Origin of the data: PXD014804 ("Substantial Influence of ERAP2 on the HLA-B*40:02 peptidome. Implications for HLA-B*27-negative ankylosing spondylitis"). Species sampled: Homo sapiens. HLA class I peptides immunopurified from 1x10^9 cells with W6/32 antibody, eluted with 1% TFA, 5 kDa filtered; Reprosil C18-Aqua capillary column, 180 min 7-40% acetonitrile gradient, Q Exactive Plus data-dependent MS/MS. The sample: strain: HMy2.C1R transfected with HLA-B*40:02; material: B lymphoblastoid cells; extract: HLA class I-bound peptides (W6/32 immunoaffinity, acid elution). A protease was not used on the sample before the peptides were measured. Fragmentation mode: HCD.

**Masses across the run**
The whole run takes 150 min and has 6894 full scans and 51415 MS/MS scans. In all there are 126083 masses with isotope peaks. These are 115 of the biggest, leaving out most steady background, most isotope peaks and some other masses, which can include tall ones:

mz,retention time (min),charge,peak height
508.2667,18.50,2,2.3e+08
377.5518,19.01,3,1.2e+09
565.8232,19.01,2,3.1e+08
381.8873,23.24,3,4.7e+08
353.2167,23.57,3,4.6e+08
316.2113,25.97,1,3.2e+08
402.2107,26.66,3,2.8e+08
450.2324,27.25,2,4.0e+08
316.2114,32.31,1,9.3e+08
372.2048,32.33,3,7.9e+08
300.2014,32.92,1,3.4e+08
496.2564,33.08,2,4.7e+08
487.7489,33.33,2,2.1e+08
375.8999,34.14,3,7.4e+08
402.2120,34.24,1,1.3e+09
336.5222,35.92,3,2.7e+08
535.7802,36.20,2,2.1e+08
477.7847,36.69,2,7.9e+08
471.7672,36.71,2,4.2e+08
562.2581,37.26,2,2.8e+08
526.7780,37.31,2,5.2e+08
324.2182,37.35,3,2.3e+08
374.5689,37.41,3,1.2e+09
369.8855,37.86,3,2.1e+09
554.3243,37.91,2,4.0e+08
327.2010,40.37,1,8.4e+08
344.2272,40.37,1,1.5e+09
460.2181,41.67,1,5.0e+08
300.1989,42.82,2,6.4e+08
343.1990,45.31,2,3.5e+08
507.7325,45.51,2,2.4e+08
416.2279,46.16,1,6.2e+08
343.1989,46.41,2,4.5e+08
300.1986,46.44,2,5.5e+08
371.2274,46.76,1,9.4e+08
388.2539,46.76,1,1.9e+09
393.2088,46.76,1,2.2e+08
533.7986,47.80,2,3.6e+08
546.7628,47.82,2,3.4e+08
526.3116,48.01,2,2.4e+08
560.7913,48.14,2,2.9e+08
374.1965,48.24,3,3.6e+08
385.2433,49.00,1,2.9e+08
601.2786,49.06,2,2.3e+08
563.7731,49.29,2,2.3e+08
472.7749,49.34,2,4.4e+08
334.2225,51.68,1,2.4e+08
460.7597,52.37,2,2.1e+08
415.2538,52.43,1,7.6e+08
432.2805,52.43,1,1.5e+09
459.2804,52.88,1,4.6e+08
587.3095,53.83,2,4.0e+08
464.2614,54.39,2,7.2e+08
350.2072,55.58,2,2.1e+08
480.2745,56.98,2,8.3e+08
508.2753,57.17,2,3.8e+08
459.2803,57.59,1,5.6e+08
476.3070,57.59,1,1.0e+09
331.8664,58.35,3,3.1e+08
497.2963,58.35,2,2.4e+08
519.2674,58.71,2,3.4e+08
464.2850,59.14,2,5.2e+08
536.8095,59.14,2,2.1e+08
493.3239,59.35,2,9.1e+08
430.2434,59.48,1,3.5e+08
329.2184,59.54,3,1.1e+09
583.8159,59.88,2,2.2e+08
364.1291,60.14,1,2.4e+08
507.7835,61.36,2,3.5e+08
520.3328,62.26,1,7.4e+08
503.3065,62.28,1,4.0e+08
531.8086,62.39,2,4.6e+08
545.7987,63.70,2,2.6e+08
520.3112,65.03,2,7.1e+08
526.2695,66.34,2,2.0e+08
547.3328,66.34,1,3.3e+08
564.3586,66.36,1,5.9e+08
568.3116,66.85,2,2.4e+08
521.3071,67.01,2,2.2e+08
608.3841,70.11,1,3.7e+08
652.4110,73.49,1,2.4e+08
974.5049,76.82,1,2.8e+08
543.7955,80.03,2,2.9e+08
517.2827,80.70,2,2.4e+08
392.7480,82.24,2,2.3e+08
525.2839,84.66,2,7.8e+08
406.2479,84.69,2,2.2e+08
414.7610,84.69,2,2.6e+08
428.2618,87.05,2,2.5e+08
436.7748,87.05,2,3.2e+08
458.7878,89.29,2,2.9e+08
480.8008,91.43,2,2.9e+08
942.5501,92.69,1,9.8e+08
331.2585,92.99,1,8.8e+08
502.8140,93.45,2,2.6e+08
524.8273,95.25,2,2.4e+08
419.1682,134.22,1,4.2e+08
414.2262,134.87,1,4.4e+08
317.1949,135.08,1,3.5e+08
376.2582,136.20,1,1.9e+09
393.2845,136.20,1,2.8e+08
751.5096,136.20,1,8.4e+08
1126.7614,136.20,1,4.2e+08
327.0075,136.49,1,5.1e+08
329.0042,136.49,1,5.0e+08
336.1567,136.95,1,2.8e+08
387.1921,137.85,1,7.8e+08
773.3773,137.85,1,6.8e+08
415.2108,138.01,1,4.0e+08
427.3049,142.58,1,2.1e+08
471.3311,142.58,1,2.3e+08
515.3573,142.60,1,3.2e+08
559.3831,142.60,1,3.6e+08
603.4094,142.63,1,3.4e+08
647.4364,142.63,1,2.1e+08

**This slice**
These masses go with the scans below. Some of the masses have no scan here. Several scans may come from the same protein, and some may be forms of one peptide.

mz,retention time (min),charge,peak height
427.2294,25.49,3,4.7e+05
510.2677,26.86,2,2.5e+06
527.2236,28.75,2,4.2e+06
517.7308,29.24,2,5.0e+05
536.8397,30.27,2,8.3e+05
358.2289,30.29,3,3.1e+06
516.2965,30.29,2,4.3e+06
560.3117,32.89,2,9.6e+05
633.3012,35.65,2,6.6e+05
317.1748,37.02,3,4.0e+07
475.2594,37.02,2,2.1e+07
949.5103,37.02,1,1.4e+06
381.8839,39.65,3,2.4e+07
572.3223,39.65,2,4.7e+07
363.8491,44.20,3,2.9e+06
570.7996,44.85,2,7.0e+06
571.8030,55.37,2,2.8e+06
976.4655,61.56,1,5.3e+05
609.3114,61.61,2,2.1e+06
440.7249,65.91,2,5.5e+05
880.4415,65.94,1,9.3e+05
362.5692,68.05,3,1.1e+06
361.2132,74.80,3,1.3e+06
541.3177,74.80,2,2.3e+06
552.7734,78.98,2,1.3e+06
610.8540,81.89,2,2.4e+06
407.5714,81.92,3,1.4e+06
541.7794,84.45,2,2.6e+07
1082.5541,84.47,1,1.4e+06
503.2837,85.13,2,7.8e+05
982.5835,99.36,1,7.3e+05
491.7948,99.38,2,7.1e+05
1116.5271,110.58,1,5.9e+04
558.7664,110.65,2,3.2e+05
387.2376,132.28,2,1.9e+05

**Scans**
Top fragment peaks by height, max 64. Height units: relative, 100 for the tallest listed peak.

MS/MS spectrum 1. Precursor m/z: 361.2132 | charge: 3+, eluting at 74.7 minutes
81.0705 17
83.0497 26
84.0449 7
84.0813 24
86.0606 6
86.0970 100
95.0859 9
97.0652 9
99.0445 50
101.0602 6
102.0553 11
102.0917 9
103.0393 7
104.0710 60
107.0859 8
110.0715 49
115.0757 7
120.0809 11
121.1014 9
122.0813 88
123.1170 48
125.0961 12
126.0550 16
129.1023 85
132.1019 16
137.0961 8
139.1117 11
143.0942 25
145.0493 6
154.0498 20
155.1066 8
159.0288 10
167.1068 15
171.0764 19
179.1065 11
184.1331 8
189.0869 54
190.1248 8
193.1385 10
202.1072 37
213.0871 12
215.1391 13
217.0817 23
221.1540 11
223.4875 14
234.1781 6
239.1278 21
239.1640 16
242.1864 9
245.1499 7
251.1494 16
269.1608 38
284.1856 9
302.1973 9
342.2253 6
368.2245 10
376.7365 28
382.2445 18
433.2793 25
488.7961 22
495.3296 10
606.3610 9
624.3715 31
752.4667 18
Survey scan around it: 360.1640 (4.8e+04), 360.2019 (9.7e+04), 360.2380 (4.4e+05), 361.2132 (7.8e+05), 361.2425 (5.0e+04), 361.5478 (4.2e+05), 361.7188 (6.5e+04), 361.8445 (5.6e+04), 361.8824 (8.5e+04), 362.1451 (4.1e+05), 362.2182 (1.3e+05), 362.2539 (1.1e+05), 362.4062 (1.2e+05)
Proposed peptide: SEIKEILHL - very strong, 99%
Source protein: Hexosaminidase D (HEXD, Q8WVB3)
Ion assignments:
84.04  immonium E-18
84.08  immonium K-17
86.10  immonium L/I
102.06  immonium E
110.07  immonium H
132.10  y1
189.09  a2
217.08  b2
251.15  y2-18
269.16  y2
368.22  y6-17^2
376.74  y6^2
382.24  y3
433.28  y7^2
488.80  y8-18^2
495.33  y4
606.36  y5-18
624.37  y5
752.47  y6

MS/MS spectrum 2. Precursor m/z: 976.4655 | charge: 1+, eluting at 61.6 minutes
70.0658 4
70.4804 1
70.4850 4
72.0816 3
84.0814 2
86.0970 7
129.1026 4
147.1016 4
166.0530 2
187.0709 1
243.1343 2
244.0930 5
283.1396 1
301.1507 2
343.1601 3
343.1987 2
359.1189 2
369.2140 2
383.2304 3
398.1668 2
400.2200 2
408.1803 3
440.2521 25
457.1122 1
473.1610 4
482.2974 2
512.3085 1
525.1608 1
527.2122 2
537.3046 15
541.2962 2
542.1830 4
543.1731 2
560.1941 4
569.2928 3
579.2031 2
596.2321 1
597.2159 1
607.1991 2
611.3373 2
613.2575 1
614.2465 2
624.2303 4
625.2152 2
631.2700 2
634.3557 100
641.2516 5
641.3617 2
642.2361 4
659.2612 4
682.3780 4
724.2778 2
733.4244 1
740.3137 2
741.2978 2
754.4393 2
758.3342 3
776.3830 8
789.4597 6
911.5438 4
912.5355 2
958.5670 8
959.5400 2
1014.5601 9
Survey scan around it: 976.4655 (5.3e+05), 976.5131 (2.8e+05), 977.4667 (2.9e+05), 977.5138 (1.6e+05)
Proposed peptide: AEPTGLLEM(+15.99) - strong, 90%
Source protein: EP300-interacting inhibitor of differentiation 2B (EID2B, Q96D98)
Ion assignments:
70.07  immonium P
86.10  immonium L/I
166.05  y1
408.18  y3
541.30  a6
569.29  b6
682.38  b7
776.38  y7
Looks chimeric with: NEDNSVVSL/1 at m/z 976.46, with b2 244.09, b3 359.12, b4 473.16, b5 560.19, b6 659.26, b7 758.33

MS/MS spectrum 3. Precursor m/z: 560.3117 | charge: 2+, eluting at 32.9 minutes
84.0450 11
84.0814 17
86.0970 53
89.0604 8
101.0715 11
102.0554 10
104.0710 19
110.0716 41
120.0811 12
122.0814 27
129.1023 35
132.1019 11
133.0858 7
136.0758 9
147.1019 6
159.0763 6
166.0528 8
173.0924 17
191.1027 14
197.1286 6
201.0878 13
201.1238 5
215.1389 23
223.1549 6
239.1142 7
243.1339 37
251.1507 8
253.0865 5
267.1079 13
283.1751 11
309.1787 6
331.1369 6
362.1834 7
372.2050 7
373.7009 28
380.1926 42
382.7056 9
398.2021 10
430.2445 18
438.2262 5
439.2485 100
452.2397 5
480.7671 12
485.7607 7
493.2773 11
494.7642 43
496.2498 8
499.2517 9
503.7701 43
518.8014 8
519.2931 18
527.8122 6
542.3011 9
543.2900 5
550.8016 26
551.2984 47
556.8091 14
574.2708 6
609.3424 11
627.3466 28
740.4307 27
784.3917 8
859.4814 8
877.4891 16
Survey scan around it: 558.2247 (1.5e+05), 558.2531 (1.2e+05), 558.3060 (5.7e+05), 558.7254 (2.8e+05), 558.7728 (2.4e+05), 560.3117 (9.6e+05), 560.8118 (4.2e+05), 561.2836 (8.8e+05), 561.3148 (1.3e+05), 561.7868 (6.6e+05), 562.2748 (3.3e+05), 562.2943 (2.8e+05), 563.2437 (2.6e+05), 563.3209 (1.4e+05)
Proposed peptide: LEHIKTHEL - very strong, 99%
Source protein: Tyrosine-protein kinase CSK (CSK, P41240)
Ion assignments:
84.05  immonium E-18
84.08  immonium K-17
86.10  immonium L/I
102.06  immonium E
110.07  immonium H
132.10  y1
215.14  a2
223.15  internal-HI-28
239.11  internal-TH
243.13  b2
251.15  internal-HI
267.11  internal-EH
362.18  b3-18
380.19  b3
398.20  y3
430.24  b7^2
439.25  y7^2
485.76  b8-18^2
493.28  b4
494.76  b8^2
496.25  internal-KTHE
499.25  y4
503.77  y8^2
627.35  y5
740.43  y6
859.48  b7
877.49  y7

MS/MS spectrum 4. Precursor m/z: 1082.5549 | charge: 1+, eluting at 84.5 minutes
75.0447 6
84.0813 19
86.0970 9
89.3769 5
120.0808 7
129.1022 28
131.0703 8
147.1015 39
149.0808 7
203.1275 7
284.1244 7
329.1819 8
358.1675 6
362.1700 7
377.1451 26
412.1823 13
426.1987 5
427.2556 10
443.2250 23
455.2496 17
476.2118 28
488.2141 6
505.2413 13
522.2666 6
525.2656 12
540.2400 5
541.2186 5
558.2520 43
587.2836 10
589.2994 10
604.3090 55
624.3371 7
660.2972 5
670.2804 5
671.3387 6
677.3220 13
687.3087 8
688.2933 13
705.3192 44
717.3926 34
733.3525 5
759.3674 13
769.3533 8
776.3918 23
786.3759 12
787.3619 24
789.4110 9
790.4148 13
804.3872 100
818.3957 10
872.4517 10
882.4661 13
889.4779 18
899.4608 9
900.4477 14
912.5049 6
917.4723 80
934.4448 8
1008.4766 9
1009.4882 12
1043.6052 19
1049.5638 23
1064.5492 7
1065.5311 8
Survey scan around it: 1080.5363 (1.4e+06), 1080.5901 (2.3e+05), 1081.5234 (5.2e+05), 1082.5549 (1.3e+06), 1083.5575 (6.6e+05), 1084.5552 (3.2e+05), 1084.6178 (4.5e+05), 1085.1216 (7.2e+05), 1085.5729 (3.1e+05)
Proposed peptide: AEKNDFVIF - very strong, 99%
Source protein: Short transient receptor potential channel 4-associated protein (TRPC4AP, Q8TEL6)
Ion assignments:
84.08  immonium K-17
86.10  immonium L/I
120.08  immonium F
329.18  b3
362.17  internal-DFV
377.15  internal-NDF
426.20  b4-17
443.23  b4
476.21  internal-NDFV
505.24  internal-KNDF
540.24  b5-18
558.25  b5
677.32  a6
687.31  b6-18
688.29  b6-17
705.32  b6
776.39  a7
786.38  b7-18
787.36  b7-17
804.39  b7
882.47  y7
889.48  a8
899.46  b8-18
900.45  b8-17
917.47  b8
1064.55  prec-18
1065.53  prec-17

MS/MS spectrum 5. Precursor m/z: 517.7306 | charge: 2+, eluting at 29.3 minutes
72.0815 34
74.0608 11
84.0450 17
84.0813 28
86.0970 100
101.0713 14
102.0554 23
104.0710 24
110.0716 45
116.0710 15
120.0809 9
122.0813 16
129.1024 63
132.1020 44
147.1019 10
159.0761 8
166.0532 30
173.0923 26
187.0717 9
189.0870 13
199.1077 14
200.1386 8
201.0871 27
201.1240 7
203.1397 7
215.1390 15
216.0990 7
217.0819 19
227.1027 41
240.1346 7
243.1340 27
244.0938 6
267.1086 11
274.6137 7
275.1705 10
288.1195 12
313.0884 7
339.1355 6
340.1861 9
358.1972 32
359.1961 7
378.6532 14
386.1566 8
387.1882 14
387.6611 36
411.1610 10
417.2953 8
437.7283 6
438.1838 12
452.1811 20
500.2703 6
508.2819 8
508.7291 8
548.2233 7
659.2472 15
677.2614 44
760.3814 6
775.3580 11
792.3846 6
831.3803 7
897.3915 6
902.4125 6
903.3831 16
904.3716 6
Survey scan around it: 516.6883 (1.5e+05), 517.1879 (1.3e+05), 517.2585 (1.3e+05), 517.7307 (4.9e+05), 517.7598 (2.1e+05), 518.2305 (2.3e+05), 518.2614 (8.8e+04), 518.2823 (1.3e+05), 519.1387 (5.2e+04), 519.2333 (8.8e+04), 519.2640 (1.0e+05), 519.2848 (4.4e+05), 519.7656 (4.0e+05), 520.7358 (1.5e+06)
Proposed peptide: no reliable match

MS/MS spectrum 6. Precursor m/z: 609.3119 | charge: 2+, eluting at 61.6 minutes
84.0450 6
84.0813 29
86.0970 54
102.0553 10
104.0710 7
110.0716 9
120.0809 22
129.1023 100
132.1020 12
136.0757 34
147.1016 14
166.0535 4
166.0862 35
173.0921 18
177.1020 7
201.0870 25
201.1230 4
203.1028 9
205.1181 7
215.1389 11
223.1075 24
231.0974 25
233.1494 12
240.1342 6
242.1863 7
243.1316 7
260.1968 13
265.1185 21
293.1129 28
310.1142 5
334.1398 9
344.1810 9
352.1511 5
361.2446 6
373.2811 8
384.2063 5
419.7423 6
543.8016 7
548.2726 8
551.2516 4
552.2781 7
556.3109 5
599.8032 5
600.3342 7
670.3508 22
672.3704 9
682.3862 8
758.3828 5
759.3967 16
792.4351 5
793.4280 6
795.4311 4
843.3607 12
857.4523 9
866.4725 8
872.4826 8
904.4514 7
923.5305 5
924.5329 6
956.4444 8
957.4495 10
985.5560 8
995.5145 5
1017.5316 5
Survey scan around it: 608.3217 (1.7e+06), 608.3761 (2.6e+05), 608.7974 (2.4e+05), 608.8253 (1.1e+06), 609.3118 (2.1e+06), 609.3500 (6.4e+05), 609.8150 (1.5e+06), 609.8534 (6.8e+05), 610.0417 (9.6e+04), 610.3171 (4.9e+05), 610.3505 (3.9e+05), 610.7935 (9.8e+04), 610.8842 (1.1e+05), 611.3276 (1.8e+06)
Proposed peptide: AELNKNPVEGF - very strong, 99%
Source protein: Ubiquitin-conjugating enzyme E2 G1 (UBE2G1, P62253)
Ion assignments:
84.05  immonium E-18
84.08  immonium K-17
86.10  immonium L/I
102.06  immonium E
120.08  immonium F
166.09  y1
173.09  a2
201.09  b2
223.11  y2
334.14  y3-18
352.15  y3
384.21  b7^2
548.27  y5
556.31  b5
670.35  b6
866.47  b8
904.45  y8
995.51  b9
1017.53  y9

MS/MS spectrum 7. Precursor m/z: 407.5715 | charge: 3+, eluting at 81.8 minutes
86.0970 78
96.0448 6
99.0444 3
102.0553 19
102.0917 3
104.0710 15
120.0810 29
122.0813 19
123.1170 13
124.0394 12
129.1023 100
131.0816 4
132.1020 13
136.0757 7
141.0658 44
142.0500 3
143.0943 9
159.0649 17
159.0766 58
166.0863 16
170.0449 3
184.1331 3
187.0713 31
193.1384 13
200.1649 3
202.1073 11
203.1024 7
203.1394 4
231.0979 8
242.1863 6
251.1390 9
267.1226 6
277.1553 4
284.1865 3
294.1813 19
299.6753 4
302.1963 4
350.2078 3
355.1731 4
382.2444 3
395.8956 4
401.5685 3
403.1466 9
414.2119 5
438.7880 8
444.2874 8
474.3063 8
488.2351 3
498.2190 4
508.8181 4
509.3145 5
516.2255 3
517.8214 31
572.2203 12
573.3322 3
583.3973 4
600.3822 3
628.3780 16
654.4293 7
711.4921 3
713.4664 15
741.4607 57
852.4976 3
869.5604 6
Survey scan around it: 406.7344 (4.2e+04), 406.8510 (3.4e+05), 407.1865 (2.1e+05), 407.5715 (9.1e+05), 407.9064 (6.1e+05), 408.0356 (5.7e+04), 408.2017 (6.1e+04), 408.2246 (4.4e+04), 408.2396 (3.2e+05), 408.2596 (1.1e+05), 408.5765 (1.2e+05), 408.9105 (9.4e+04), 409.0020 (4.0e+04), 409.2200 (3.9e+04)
Proposed peptide: GESALRSLIKF - very strong, 99%
Source protein: BLOC-2 complex member HPS5 (HPS5, Q9UPZ3)
Ion assignments:
86.10  immonium L/I
102.06  immonium E
120.08  immonium F
159.08  a2
166.09  y1
187.07  b2
277.16  y2-17
294.18  y2
382.24  y6^2
401.57  prec-18^3
438.79  y7^2
474.31  y8^2
508.82  y9-18^2
517.82  y9^2
573.33  y10-18^2

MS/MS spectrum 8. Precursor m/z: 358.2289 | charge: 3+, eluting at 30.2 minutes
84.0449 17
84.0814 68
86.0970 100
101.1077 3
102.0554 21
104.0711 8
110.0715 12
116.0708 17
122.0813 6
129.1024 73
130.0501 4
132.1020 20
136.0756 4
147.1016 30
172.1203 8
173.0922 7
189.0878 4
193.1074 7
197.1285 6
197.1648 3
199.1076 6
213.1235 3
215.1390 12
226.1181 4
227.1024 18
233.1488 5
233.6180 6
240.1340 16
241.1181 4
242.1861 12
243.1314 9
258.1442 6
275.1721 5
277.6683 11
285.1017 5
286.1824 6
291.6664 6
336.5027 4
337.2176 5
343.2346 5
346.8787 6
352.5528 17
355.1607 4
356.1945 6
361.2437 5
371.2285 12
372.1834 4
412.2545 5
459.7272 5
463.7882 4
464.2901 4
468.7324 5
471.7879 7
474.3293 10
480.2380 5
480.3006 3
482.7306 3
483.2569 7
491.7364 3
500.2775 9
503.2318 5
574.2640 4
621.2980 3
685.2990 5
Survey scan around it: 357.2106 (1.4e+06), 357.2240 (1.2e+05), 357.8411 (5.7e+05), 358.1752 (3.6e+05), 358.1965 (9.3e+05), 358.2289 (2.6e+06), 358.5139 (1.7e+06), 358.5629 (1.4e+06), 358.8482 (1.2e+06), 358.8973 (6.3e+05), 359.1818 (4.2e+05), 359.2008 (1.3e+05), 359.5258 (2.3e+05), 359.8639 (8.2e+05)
Proposed peptide: KENKVLKTL - very strong, 99%
Source protein: Tropomodulin-1 (TMOD1, P28289)
Ion assignments:
84.04  immonium E-18
84.08  immonium K-17
86.10  immonium L/I
101.11  a1
102.06  immonium E
132.10  y1
172.12  y3-18^2
215.14  y2-18
233.15  y2
240.13  b2-18
241.12  b2-17
258.14  b2
291.67  b5-17^2
343.23  y3-18
352.55  prec-17^3
355.16  b3-17
361.24  y3
372.18  b3
412.25  b7-17^2
463.79  y8-18^2
464.29  y8-18^2 iso1
474.33  y4
483.26  b4-17
500.28  b4

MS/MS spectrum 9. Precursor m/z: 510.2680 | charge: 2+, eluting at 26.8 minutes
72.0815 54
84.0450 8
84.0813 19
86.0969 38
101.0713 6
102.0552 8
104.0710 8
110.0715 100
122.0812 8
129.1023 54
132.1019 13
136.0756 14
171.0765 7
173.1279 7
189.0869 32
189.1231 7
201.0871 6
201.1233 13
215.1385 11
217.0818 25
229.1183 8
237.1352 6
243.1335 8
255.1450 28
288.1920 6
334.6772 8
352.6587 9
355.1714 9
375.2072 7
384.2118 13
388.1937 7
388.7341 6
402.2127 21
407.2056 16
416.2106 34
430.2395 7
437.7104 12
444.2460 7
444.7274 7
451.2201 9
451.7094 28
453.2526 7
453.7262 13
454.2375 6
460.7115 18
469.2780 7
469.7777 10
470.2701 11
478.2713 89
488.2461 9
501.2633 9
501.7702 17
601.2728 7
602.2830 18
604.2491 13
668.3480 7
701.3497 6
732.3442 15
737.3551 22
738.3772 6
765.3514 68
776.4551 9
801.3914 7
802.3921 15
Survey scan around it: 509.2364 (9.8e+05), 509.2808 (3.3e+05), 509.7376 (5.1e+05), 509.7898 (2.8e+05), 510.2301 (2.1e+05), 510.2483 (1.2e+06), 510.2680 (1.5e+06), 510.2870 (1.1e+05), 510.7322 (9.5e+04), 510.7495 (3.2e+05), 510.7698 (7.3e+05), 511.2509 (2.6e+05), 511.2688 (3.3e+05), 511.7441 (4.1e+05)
Proposed peptide: RENGM(+15.99)KVGL - strong, 95%
Source protein: Ribulose-phosphate 3-epimerase (RPE, Q96AT9) (or a close relative)
Ion assignments:
72.08  immonium V
84.05  immonium E-18
84.08  immonium K-17
86.10  immonium L/I
102.06  immonium E
132.10  y1
189.12  y2
288.19  y3
407.21  b7-18^2
416.21  b7^2
478.27  prec-64^2
501.26  prec-18^2
604.25  b5
668.35  b6-64
732.34  b6

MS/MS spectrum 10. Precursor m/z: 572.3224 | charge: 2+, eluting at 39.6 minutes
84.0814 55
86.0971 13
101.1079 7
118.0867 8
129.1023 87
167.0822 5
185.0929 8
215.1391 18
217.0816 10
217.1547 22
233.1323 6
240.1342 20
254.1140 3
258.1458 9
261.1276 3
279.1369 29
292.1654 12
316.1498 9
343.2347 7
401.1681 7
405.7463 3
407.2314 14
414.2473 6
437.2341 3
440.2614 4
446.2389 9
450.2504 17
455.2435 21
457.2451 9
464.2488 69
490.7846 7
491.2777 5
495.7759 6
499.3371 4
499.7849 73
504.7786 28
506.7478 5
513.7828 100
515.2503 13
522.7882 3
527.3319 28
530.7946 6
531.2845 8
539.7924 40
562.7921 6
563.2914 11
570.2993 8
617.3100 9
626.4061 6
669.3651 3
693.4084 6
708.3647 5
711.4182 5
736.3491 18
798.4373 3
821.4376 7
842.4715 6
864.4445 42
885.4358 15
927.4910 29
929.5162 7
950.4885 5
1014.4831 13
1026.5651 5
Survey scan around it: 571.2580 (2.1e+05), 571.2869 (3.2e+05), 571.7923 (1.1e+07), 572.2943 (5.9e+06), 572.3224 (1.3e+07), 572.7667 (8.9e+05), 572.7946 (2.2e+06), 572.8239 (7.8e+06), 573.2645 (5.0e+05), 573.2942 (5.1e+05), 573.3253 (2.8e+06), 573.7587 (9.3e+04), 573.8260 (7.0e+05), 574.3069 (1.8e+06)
Proposed peptide: REKLPSSEVV - very strong, 99%
Source protein: TRAF-interacting protein with FHA domain-containing protein A (TIFA, Q96CG3)
Ion assignments:
84.08  immonium K-17
86.10  immonium L/I
101.11  immonium K
118.09  y1
217.15  y2
316.15  internal-SEV
401.17  internal-PSSE
414.25  b3
455.24  b8-18^2
464.25  b8^2
499.34  a4
504.78  b9-18^2
513.78  b9^2
527.33  b4
617.31  y6
693.41  b6-18
711.42  b6
927.49  b8
1026.57  b9
Looks chimeric with: KESEVYKM(+15.99)L/2 at m/z 571.79, with b2 258.15, y2 279.14, y3 407.23, y4 570.30, y5 669.37, b6 736.35, b7 864.44, y7 885.44, y8 1014.48

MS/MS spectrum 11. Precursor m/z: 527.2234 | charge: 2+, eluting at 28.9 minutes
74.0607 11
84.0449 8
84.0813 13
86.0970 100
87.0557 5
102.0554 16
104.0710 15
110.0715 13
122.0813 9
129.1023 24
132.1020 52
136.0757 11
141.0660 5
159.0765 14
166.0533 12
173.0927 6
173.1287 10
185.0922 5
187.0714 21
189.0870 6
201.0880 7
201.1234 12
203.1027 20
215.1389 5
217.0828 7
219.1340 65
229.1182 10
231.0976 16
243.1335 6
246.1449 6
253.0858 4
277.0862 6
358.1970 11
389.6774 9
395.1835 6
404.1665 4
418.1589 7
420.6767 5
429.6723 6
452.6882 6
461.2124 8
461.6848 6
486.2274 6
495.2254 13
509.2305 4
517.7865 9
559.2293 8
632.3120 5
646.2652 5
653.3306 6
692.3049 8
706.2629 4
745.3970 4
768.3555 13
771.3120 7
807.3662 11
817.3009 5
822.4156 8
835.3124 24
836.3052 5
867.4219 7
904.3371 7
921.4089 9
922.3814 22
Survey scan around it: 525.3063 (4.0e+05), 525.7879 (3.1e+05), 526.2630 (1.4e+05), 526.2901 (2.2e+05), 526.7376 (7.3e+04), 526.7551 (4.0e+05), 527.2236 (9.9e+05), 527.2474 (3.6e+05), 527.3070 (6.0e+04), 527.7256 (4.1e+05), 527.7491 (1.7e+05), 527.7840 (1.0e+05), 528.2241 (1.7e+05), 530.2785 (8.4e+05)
Proposed peptide: M(+15.99)EKEDGESL - very strong, 99%
Source protein: TRAF-interacting protein with FHA domain-containing protein A (TIFA, Q96CG3)
Ion assignments:
84.04  immonium E-18
84.08  immonium K-17
86.10  immonium L/I
102.06  immonium E
132.10  y1
201.12  y2-18
219.13  y2
277.09  b2
418.16  b7^2
461.68  b8^2
495.23  prec-64^2
706.26  b6
771.31  b7-64
817.30  b7-18
835.31  b7
904.34  b8-18

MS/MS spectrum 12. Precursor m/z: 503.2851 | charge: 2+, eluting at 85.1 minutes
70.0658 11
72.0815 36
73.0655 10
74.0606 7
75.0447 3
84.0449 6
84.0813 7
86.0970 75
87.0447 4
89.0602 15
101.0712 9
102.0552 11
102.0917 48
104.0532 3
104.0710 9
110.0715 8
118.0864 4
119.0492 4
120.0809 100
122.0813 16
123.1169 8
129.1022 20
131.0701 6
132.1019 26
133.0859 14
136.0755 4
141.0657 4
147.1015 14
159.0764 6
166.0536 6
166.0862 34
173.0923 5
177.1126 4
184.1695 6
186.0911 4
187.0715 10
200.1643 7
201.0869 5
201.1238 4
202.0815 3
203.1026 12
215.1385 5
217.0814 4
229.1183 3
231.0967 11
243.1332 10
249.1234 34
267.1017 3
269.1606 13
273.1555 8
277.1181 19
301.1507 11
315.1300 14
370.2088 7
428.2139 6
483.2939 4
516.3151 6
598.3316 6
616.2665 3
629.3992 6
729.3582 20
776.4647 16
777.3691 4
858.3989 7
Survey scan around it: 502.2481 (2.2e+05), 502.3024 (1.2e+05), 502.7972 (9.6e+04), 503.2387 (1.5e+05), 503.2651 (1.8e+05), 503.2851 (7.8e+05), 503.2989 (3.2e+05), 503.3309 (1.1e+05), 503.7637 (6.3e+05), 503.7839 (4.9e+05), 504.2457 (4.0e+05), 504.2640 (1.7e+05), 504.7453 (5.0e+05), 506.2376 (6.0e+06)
Proposed peptide: unassigned

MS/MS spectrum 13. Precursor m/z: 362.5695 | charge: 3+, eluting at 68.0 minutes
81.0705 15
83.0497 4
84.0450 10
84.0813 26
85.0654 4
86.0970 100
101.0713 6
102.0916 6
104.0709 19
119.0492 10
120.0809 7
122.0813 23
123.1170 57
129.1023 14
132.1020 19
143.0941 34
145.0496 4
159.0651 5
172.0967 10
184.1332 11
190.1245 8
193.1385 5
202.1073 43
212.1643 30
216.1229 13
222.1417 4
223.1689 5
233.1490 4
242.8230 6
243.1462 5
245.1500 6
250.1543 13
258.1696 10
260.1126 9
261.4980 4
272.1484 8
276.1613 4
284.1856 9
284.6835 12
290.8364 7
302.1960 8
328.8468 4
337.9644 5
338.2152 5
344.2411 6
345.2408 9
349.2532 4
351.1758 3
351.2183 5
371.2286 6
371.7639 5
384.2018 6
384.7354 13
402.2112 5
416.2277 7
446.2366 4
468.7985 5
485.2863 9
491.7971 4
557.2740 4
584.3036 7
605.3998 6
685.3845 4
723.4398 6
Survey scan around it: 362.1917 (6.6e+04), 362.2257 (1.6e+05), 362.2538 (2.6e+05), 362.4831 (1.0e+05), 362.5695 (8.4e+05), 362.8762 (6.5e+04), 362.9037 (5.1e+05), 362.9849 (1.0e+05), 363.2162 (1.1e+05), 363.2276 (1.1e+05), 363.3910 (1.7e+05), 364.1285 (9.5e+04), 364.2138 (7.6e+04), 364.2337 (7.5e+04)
Proposed peptide: KELKLLQTI - weak, 60%; alternatively KLAEGLKLTL - very weak, 20%; alternatively something unlisted - very weak, 20%
Source protein: Tyrosine-protein kinase CSK (CSK, P41240), if the peptide is right
Ion assignments for the leading candidate:
84.05  immonium E-18
84.08  immonium K-17
86.10  immonium L/I
101.07  immonium Q
132.10  y1
233.15  y2
371.23  b3
468.80  b8-18^2

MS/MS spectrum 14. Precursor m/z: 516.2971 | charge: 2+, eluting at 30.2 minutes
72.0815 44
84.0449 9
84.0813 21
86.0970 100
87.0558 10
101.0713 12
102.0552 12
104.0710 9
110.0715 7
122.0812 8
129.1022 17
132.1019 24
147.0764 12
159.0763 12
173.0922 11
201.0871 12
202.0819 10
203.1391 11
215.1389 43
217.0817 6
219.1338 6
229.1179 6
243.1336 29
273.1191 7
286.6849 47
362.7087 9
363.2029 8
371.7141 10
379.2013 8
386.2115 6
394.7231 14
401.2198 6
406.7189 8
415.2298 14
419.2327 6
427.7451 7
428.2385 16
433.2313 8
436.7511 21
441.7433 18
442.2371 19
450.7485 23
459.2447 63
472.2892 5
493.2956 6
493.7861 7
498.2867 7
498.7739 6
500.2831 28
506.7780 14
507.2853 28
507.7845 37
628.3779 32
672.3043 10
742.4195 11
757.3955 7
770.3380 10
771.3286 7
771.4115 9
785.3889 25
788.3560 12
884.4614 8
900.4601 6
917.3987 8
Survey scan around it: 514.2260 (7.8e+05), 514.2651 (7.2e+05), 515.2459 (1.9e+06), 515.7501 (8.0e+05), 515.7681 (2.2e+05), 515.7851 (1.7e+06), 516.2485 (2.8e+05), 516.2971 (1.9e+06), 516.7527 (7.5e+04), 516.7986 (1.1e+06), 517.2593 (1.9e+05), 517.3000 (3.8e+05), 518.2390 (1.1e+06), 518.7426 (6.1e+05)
Proposed peptide: RETLKNSAL - very strong, 99%
Source protein: Glutamine--tRNA ligase (QARS1, P47897)
Ion assignments:
84.04  immonium E-18
84.08  immonium K-17
86.10  immonium L/I
87.06  immonium N
102.06  immonium E
132.10  y1
203.14  y2
273.12  internal-NSA
362.71  b6-18^2
363.20  b6-17^2
371.71  b6^2
406.72  b7-17^2
415.23  b7^2
441.74  b8-18^2
442.24  b8-17^2
450.75  b8^2
472.29  a4
500.28  b4
507.29  prec-18^2
507.78  prec-17^2
628.38  b5
742.42  b6

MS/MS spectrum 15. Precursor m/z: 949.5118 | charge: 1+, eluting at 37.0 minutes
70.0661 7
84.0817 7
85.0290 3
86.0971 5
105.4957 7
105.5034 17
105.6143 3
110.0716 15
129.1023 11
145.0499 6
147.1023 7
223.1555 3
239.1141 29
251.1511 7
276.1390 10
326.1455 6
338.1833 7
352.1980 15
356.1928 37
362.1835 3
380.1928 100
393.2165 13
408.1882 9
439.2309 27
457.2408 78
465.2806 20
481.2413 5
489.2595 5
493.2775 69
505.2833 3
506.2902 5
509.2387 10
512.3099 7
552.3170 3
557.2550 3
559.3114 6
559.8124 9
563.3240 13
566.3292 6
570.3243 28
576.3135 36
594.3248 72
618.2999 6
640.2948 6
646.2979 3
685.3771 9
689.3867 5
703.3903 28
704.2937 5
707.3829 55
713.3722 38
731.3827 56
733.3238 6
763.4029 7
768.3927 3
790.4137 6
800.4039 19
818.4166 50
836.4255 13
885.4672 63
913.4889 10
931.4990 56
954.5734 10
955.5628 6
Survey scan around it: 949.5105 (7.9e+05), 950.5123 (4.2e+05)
Proposed peptide: IEHITHSL - strong, 95%; alternatively LEHITHSL - very weak, 5%
Source protein: Glutamine--tRNA ligase (QARS1, P47897) (or a close relative)
Ion assignments for the leading candidate:
86.10  immonium L/I
110.07  immonium H
223.16  internal-HI-28
239.11  internal-TH
251.15  internal-HI
326.15  internal-THS
338.18  y3-18
352.20  a3
356.19  y3
380.19  b3
439.23  y4-18
457.24  y4
465.28  a4
481.24  internal-EHIT
489.26  internal-HITH
493.28  b4
552.32  y5-18
566.33  a5
570.32  y5
576.31  b5-18
594.32  b5
703.39  a6
707.38  y6
713.37  b6-18
731.38  b6
800.40  b7-18
818.42  b7
836.43  y7
931.50  prec-18
Looks chimeric with: GEAEGLM(+15.99)KV/1 at m/z 949.46, with y3 393.22, b6 557.26, y5 563.32, b7 704.29, y7 763.40

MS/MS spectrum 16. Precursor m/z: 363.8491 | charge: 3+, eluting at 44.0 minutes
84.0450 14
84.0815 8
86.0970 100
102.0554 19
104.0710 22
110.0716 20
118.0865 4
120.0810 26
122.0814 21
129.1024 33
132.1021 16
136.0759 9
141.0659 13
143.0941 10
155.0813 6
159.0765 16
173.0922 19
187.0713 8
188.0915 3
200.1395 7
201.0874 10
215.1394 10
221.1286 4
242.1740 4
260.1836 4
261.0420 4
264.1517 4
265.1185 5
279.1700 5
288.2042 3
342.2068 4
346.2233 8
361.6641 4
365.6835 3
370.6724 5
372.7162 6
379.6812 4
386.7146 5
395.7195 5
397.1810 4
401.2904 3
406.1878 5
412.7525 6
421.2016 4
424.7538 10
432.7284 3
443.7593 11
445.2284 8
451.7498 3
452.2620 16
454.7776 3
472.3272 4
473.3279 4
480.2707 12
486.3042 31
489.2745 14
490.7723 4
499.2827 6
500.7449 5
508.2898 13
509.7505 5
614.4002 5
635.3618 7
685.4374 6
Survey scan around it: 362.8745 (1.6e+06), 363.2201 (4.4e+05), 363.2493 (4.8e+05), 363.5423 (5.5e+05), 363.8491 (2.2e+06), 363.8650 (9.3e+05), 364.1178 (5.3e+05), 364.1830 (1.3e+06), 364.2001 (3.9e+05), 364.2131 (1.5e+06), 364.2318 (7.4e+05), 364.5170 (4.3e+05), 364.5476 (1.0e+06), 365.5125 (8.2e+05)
Proposed peptide: AETDRHTFL - strong, 95%
Source protein: E3 ubiquitin-protein ligase TRIM62 (TRIM62, Q9BVG3)
Ion assignments:
84.05  immonium E-18
86.10  immonium L/I
102.06  immonium E
110.07  immonium H
120.08  immonium F
132.10  y1
173.09  a2
201.09  b2
279.17  y2
397.18  b7-18^2
406.19  b7^2
445.23  y7^2
500.74  y8-18^2
509.75  y8^2

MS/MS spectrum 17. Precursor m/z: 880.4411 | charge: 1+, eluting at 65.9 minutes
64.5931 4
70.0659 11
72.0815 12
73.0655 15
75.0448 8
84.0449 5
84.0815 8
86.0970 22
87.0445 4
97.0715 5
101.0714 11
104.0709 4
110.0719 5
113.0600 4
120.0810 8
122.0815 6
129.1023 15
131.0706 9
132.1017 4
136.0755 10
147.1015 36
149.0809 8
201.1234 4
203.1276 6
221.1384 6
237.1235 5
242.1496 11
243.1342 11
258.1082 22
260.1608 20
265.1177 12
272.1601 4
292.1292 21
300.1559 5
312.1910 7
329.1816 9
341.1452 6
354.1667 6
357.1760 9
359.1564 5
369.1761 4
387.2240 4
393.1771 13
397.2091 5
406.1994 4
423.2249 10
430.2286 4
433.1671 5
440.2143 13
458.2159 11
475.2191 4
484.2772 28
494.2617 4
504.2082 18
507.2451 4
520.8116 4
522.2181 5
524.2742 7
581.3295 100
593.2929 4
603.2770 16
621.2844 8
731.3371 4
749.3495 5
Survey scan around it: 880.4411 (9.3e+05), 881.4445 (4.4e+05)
Proposed peptide: ADAVTYQL - very strong, 99%
Source protein: Proteasome subunit beta type-6 (PSMB6, P28072)
Ion assignments:
72.08  immonium V
84.04  immonium Q-17
86.10  immonium L/I
101.07  immonium Q
132.10  y1
136.08  immonium Y
242.15  y2-18
258.11  b3
260.16  y2
272.16  internal-AVT
329.18  a4
357.18  b4
393.18  internal-TYQ
423.22  y3
430.23  a5
440.21  b5-18
458.22  b5
507.25  y4-17
524.27  y4
593.29  a6
603.28  b6-18
621.28  b6
731.34  b7-18
749.35  b7

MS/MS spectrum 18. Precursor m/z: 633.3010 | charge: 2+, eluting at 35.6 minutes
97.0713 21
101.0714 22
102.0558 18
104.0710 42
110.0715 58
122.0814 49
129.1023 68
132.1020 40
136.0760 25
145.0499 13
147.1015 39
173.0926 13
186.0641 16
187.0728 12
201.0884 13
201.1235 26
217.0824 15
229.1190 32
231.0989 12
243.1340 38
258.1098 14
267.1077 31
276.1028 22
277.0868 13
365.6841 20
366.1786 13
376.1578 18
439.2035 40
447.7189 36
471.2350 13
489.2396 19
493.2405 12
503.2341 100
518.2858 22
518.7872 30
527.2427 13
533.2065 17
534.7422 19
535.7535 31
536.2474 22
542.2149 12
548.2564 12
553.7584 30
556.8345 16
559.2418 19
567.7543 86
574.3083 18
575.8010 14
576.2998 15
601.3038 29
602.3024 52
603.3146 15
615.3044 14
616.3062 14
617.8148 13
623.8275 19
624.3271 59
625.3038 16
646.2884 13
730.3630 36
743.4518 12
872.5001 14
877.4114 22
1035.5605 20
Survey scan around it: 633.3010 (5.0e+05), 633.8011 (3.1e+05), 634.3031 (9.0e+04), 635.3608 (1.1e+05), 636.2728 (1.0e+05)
Proposed peptide: HEVHVQM(+15.99)QEL - very strong, 99%
Source protein: Transcription factor E4F1 (E4F1, Q66K89)
Ion assignments:
101.07  immonium Q
102.06  immonium E
110.07  immonium H
132.10  y1
243.13  y2-18
267.11  b2
365.68  b6^2
366.18  b3
439.20  b7^2
503.23  b4
533.21  internal-QM(+15.99)QE
536.25  y4
559.24  b9-17^2
567.75  b9^2
574.31  a5
601.30  prec-64^2
602.30  b5
646.29  y5-18
730.36  b6
877.41  b7

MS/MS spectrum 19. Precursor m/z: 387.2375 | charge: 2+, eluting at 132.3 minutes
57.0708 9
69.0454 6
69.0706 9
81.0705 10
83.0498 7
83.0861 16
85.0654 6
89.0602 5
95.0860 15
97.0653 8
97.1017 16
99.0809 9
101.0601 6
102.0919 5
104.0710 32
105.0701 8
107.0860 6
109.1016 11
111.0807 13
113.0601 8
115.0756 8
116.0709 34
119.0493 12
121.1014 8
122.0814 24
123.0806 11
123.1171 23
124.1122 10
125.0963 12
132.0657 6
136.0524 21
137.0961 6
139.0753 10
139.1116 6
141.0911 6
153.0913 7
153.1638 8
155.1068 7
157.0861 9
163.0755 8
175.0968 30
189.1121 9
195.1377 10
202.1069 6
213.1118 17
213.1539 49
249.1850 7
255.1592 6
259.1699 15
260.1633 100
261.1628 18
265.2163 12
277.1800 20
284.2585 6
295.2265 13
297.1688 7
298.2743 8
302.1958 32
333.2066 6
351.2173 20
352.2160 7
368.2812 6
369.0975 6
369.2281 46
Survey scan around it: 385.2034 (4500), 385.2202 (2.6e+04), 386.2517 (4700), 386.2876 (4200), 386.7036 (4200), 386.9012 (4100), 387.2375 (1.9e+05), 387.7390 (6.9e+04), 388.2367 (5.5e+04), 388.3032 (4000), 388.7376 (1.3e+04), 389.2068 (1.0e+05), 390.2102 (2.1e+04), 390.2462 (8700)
Proposed peptide: no reliable match

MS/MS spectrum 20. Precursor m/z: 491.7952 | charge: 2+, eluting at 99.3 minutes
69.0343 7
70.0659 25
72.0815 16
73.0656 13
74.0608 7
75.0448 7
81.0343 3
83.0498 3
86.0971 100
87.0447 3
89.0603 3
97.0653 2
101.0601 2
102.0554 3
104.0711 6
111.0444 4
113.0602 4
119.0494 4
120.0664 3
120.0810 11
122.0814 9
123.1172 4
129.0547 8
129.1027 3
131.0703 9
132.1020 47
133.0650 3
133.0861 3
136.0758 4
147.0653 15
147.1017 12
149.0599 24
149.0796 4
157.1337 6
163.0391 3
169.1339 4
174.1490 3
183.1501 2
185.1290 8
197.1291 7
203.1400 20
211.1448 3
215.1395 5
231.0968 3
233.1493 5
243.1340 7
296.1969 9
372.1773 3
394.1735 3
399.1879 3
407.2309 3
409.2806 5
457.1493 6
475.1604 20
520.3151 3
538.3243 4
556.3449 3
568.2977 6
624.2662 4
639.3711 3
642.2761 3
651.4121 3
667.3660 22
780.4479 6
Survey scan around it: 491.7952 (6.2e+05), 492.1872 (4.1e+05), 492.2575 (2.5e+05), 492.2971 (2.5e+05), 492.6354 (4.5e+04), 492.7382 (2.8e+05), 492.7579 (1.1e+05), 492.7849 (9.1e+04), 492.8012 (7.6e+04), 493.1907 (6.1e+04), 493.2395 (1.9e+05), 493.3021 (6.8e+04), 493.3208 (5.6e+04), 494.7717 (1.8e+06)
Proposed peptide: LEEPVVLAL - very strong, 99%
Source protein: Aldo-keto reductase family 1 member A1 (AKR1A1, P14550)
Ion assignments:
70.07  immonium P
72.08  immonium V
86.10  immonium L/I
102.06  immonium E
132.10  y1
169.13  internal-PV-28
185.13  y2-18
197.13  internal-PV
203.14  y2
215.14  a2
243.13  b2
296.20  internal-PVV
372.18  b3
409.28  internal-PVVL
568.30  b5
639.37  a6
667.37  b6
780.45  b7

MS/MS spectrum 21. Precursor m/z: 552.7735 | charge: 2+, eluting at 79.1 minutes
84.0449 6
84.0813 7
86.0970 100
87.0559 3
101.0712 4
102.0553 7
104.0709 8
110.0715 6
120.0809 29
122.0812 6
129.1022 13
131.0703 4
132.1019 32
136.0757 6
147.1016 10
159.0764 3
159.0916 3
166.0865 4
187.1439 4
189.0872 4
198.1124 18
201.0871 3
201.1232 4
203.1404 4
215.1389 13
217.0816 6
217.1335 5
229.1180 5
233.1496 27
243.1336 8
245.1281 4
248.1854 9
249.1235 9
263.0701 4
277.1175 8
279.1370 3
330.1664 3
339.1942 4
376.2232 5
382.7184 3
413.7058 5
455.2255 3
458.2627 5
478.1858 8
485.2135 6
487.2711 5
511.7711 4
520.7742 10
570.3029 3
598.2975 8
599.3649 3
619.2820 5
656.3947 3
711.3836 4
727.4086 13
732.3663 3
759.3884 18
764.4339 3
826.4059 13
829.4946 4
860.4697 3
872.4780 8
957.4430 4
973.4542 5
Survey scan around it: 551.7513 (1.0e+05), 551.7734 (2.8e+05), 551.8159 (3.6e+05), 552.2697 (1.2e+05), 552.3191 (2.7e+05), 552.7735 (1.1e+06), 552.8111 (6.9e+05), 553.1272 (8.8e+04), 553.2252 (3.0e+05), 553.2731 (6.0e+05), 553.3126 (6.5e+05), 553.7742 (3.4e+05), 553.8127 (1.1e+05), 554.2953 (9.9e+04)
Proposed peptide: FEAHIIDM(+15.99)L - very strong, 99%
Source protein: CMP-N-acetylneuraminate-beta-galactosamide-alpha-2,3-sialyltransferase 2 (ST3GAL2, Q16842)
Ion assignments:
84.04  immonium E-18
86.10  immonium L/I
102.06  immonium E
110.07  immonium H
120.08  immonium F
132.10  y1
201.09  internal-EA
201.12  internal-ID-28
215.14  y2-64
229.12  internal-ID
249.12  a2
263.07  internal-DM(+15.99)
277.12  b2
279.14  y2
330.17  y3-64
413.71  b7^2
485.21  b4
520.77  prec-64^2
570.30  a5
598.30  b5
711.38  b6
764.43  y7-64
826.41  b7
973.45  b8

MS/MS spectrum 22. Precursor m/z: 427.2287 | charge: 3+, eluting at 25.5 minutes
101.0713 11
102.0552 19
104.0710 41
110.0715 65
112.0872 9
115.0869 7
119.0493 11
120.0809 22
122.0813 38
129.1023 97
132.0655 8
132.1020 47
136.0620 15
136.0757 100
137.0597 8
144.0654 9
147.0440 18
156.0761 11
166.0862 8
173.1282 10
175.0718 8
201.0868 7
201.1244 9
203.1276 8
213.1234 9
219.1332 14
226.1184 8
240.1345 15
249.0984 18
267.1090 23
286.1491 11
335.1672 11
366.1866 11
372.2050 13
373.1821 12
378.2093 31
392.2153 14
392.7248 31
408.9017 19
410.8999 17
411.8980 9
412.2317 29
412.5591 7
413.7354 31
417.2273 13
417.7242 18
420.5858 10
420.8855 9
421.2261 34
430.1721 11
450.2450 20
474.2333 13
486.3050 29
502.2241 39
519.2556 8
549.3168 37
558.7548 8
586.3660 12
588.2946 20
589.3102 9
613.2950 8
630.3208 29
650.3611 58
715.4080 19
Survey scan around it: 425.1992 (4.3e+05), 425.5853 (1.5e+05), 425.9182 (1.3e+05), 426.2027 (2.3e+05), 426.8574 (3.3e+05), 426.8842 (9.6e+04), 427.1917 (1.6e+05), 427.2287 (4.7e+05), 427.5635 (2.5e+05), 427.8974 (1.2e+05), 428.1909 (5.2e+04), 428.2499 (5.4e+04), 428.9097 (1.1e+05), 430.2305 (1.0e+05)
Proposed peptide: RESEKTVRQF - very strong, 99%
Source protein: Centrosomal protein of 63 kDa (CEP63, Q96MT8)
Ion assignments:
101.07  immonium Q
102.06  immonium E
112.09  immonium R-17
120.08  immonium F
166.09  y1
286.15  b2
366.19  b6^2
373.18  b3
421.23  prec-18^3
450.25  y3
474.23  a4
502.22  b4
549.32  y4
613.30  b5-17
630.32  b5
650.36  y5

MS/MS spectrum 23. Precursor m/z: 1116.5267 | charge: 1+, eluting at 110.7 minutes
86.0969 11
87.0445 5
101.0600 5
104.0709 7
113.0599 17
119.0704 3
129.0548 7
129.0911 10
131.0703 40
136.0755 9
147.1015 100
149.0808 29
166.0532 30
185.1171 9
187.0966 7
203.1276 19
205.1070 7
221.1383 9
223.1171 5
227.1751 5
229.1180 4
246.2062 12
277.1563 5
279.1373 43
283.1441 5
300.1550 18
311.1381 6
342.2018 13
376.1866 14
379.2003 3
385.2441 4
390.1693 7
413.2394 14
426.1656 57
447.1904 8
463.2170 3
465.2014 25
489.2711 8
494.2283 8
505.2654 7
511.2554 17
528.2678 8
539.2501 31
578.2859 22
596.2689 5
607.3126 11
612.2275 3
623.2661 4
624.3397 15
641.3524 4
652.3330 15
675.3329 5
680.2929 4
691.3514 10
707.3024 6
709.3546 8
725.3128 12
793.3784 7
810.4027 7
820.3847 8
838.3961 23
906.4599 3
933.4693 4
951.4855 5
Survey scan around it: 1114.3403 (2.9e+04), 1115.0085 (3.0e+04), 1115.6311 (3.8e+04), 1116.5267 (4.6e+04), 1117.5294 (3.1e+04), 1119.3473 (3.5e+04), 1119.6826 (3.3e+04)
Proposed peptide: YFDLLGELM(+15.99) - very strong, 99%
Source protein: Short transient receptor potential channel 4-associated protein (TRPC4AP, Q8TEL6)
Ion assignments:
86.10  immonium L/I
136.08  immonium Y
166.05  y1
279.14  y2
283.14  a2
300.16  internal-LGE
311.14  b2
342.20  internal-DLL
376.19  internal-FDL
390.17  y3-18
413.24  internal-LLGE
426.17  b3
447.19  y4-18
465.20  y4
489.27  internal-FDLL
511.26  a4
539.25  b4
578.29  y5
624.34  a5
652.33  b5
691.35  b6-18
709.35  b6
810.40  a7
820.38  b7-18
838.40  b7
933.47  b8-18
951.49  b8

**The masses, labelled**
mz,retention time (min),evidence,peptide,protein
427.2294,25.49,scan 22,RESEKTVRQF,CEP63
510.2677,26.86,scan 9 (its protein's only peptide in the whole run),RENGM(+15.99)KVGL,RPE (or a close relative) (rests on one peptide)
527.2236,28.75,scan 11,M(+15.99)EKEDGESL,TIFA
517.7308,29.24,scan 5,unknown,-
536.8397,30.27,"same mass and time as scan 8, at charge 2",KENKVLKTL,TMOD1
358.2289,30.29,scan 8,KENKVLKTL,TMOD1
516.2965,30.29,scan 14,RETLKNSAL,QARS1
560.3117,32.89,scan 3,LEHIKTHEL,CSK
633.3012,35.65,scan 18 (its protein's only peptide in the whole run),HEVHVQM(+15.99)QEL,E4F1 (rests on one peptide)
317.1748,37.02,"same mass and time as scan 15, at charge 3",IEHITHSL,QARS1 (or a close relative)
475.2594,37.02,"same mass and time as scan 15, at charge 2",IEHITHSL,QARS1 (or a close relative)
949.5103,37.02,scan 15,IEHITHSL,QARS1 (or a close relative)
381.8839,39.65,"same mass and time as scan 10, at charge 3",REKLPSSEVV,TIFA
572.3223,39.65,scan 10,REKLPSSEVV,TIFA
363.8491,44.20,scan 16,AETDRHTFL,TRIM62
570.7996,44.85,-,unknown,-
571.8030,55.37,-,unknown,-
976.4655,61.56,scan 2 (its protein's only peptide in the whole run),AEPTGLLEM(+15.99),EID2B (rests on one peptide)
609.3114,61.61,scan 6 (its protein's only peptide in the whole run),AELNKNPVEGF,UBE2G1 (rests on one peptide)
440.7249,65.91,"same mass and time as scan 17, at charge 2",ADAVTYQL,PSMB6
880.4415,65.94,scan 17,ADAVTYQL,PSMB6
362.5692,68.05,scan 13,KELKLLQTI (uncertain),"CSK, if the peptide is right"
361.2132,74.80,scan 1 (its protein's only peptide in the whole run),SEIKEILHL,HEXD (rests on one peptide)
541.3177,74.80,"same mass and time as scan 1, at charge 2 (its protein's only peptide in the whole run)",SEIKEILHL,HEXD (rests on one peptide)
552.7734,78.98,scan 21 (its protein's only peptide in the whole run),FEAHIIDM(+15.99)L,ST3GAL2 (rests on one peptide)
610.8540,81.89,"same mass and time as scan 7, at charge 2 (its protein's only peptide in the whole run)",GESALRSLIKF,HPS5 (rests on one peptide)
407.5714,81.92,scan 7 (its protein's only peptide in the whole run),GESALRSLIKF,HPS5 (rests on one peptide)
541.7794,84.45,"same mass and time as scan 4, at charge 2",AEKNDFVIF,TRPC4AP
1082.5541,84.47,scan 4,AEKNDFVIF,TRPC4AP
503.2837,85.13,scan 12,unknown,-
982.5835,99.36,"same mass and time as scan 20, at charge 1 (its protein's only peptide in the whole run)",LEEPVVLAL,AKR1A1 (rests on one peptide)
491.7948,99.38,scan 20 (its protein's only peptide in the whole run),LEEPVVLAL,AKR1A1 (rests on one peptide)
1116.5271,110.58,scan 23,YFDLLGELM(+15.99),TRPC4AP
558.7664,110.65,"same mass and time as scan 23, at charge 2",YFDLLGELM(+15.99),TRPC4AP
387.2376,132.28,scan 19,unknown,-

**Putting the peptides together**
- Scans 4 and 23: 2 peptides of Short transient receptor potential channel 4-associated protein (TRPC4AP, Q8TEL6). These scans cover residues 185-193 and 582-590 of its 797 residues.
- Scans 10 and 11: 2 peptides of TRAF-interacting protein with FHA domain-containing protein A (TIFA, Q96CG3). These scans cover residues 38-47 and 126-134 of its 184 residues.
- Scans 14 and 15: 2 peptides of Glutamine--tRNA ligase (QARS1, P47897). These scans cover residues 21-29 and 448-455 of its 775 residues. 1 of the peptides could also come from a close relative.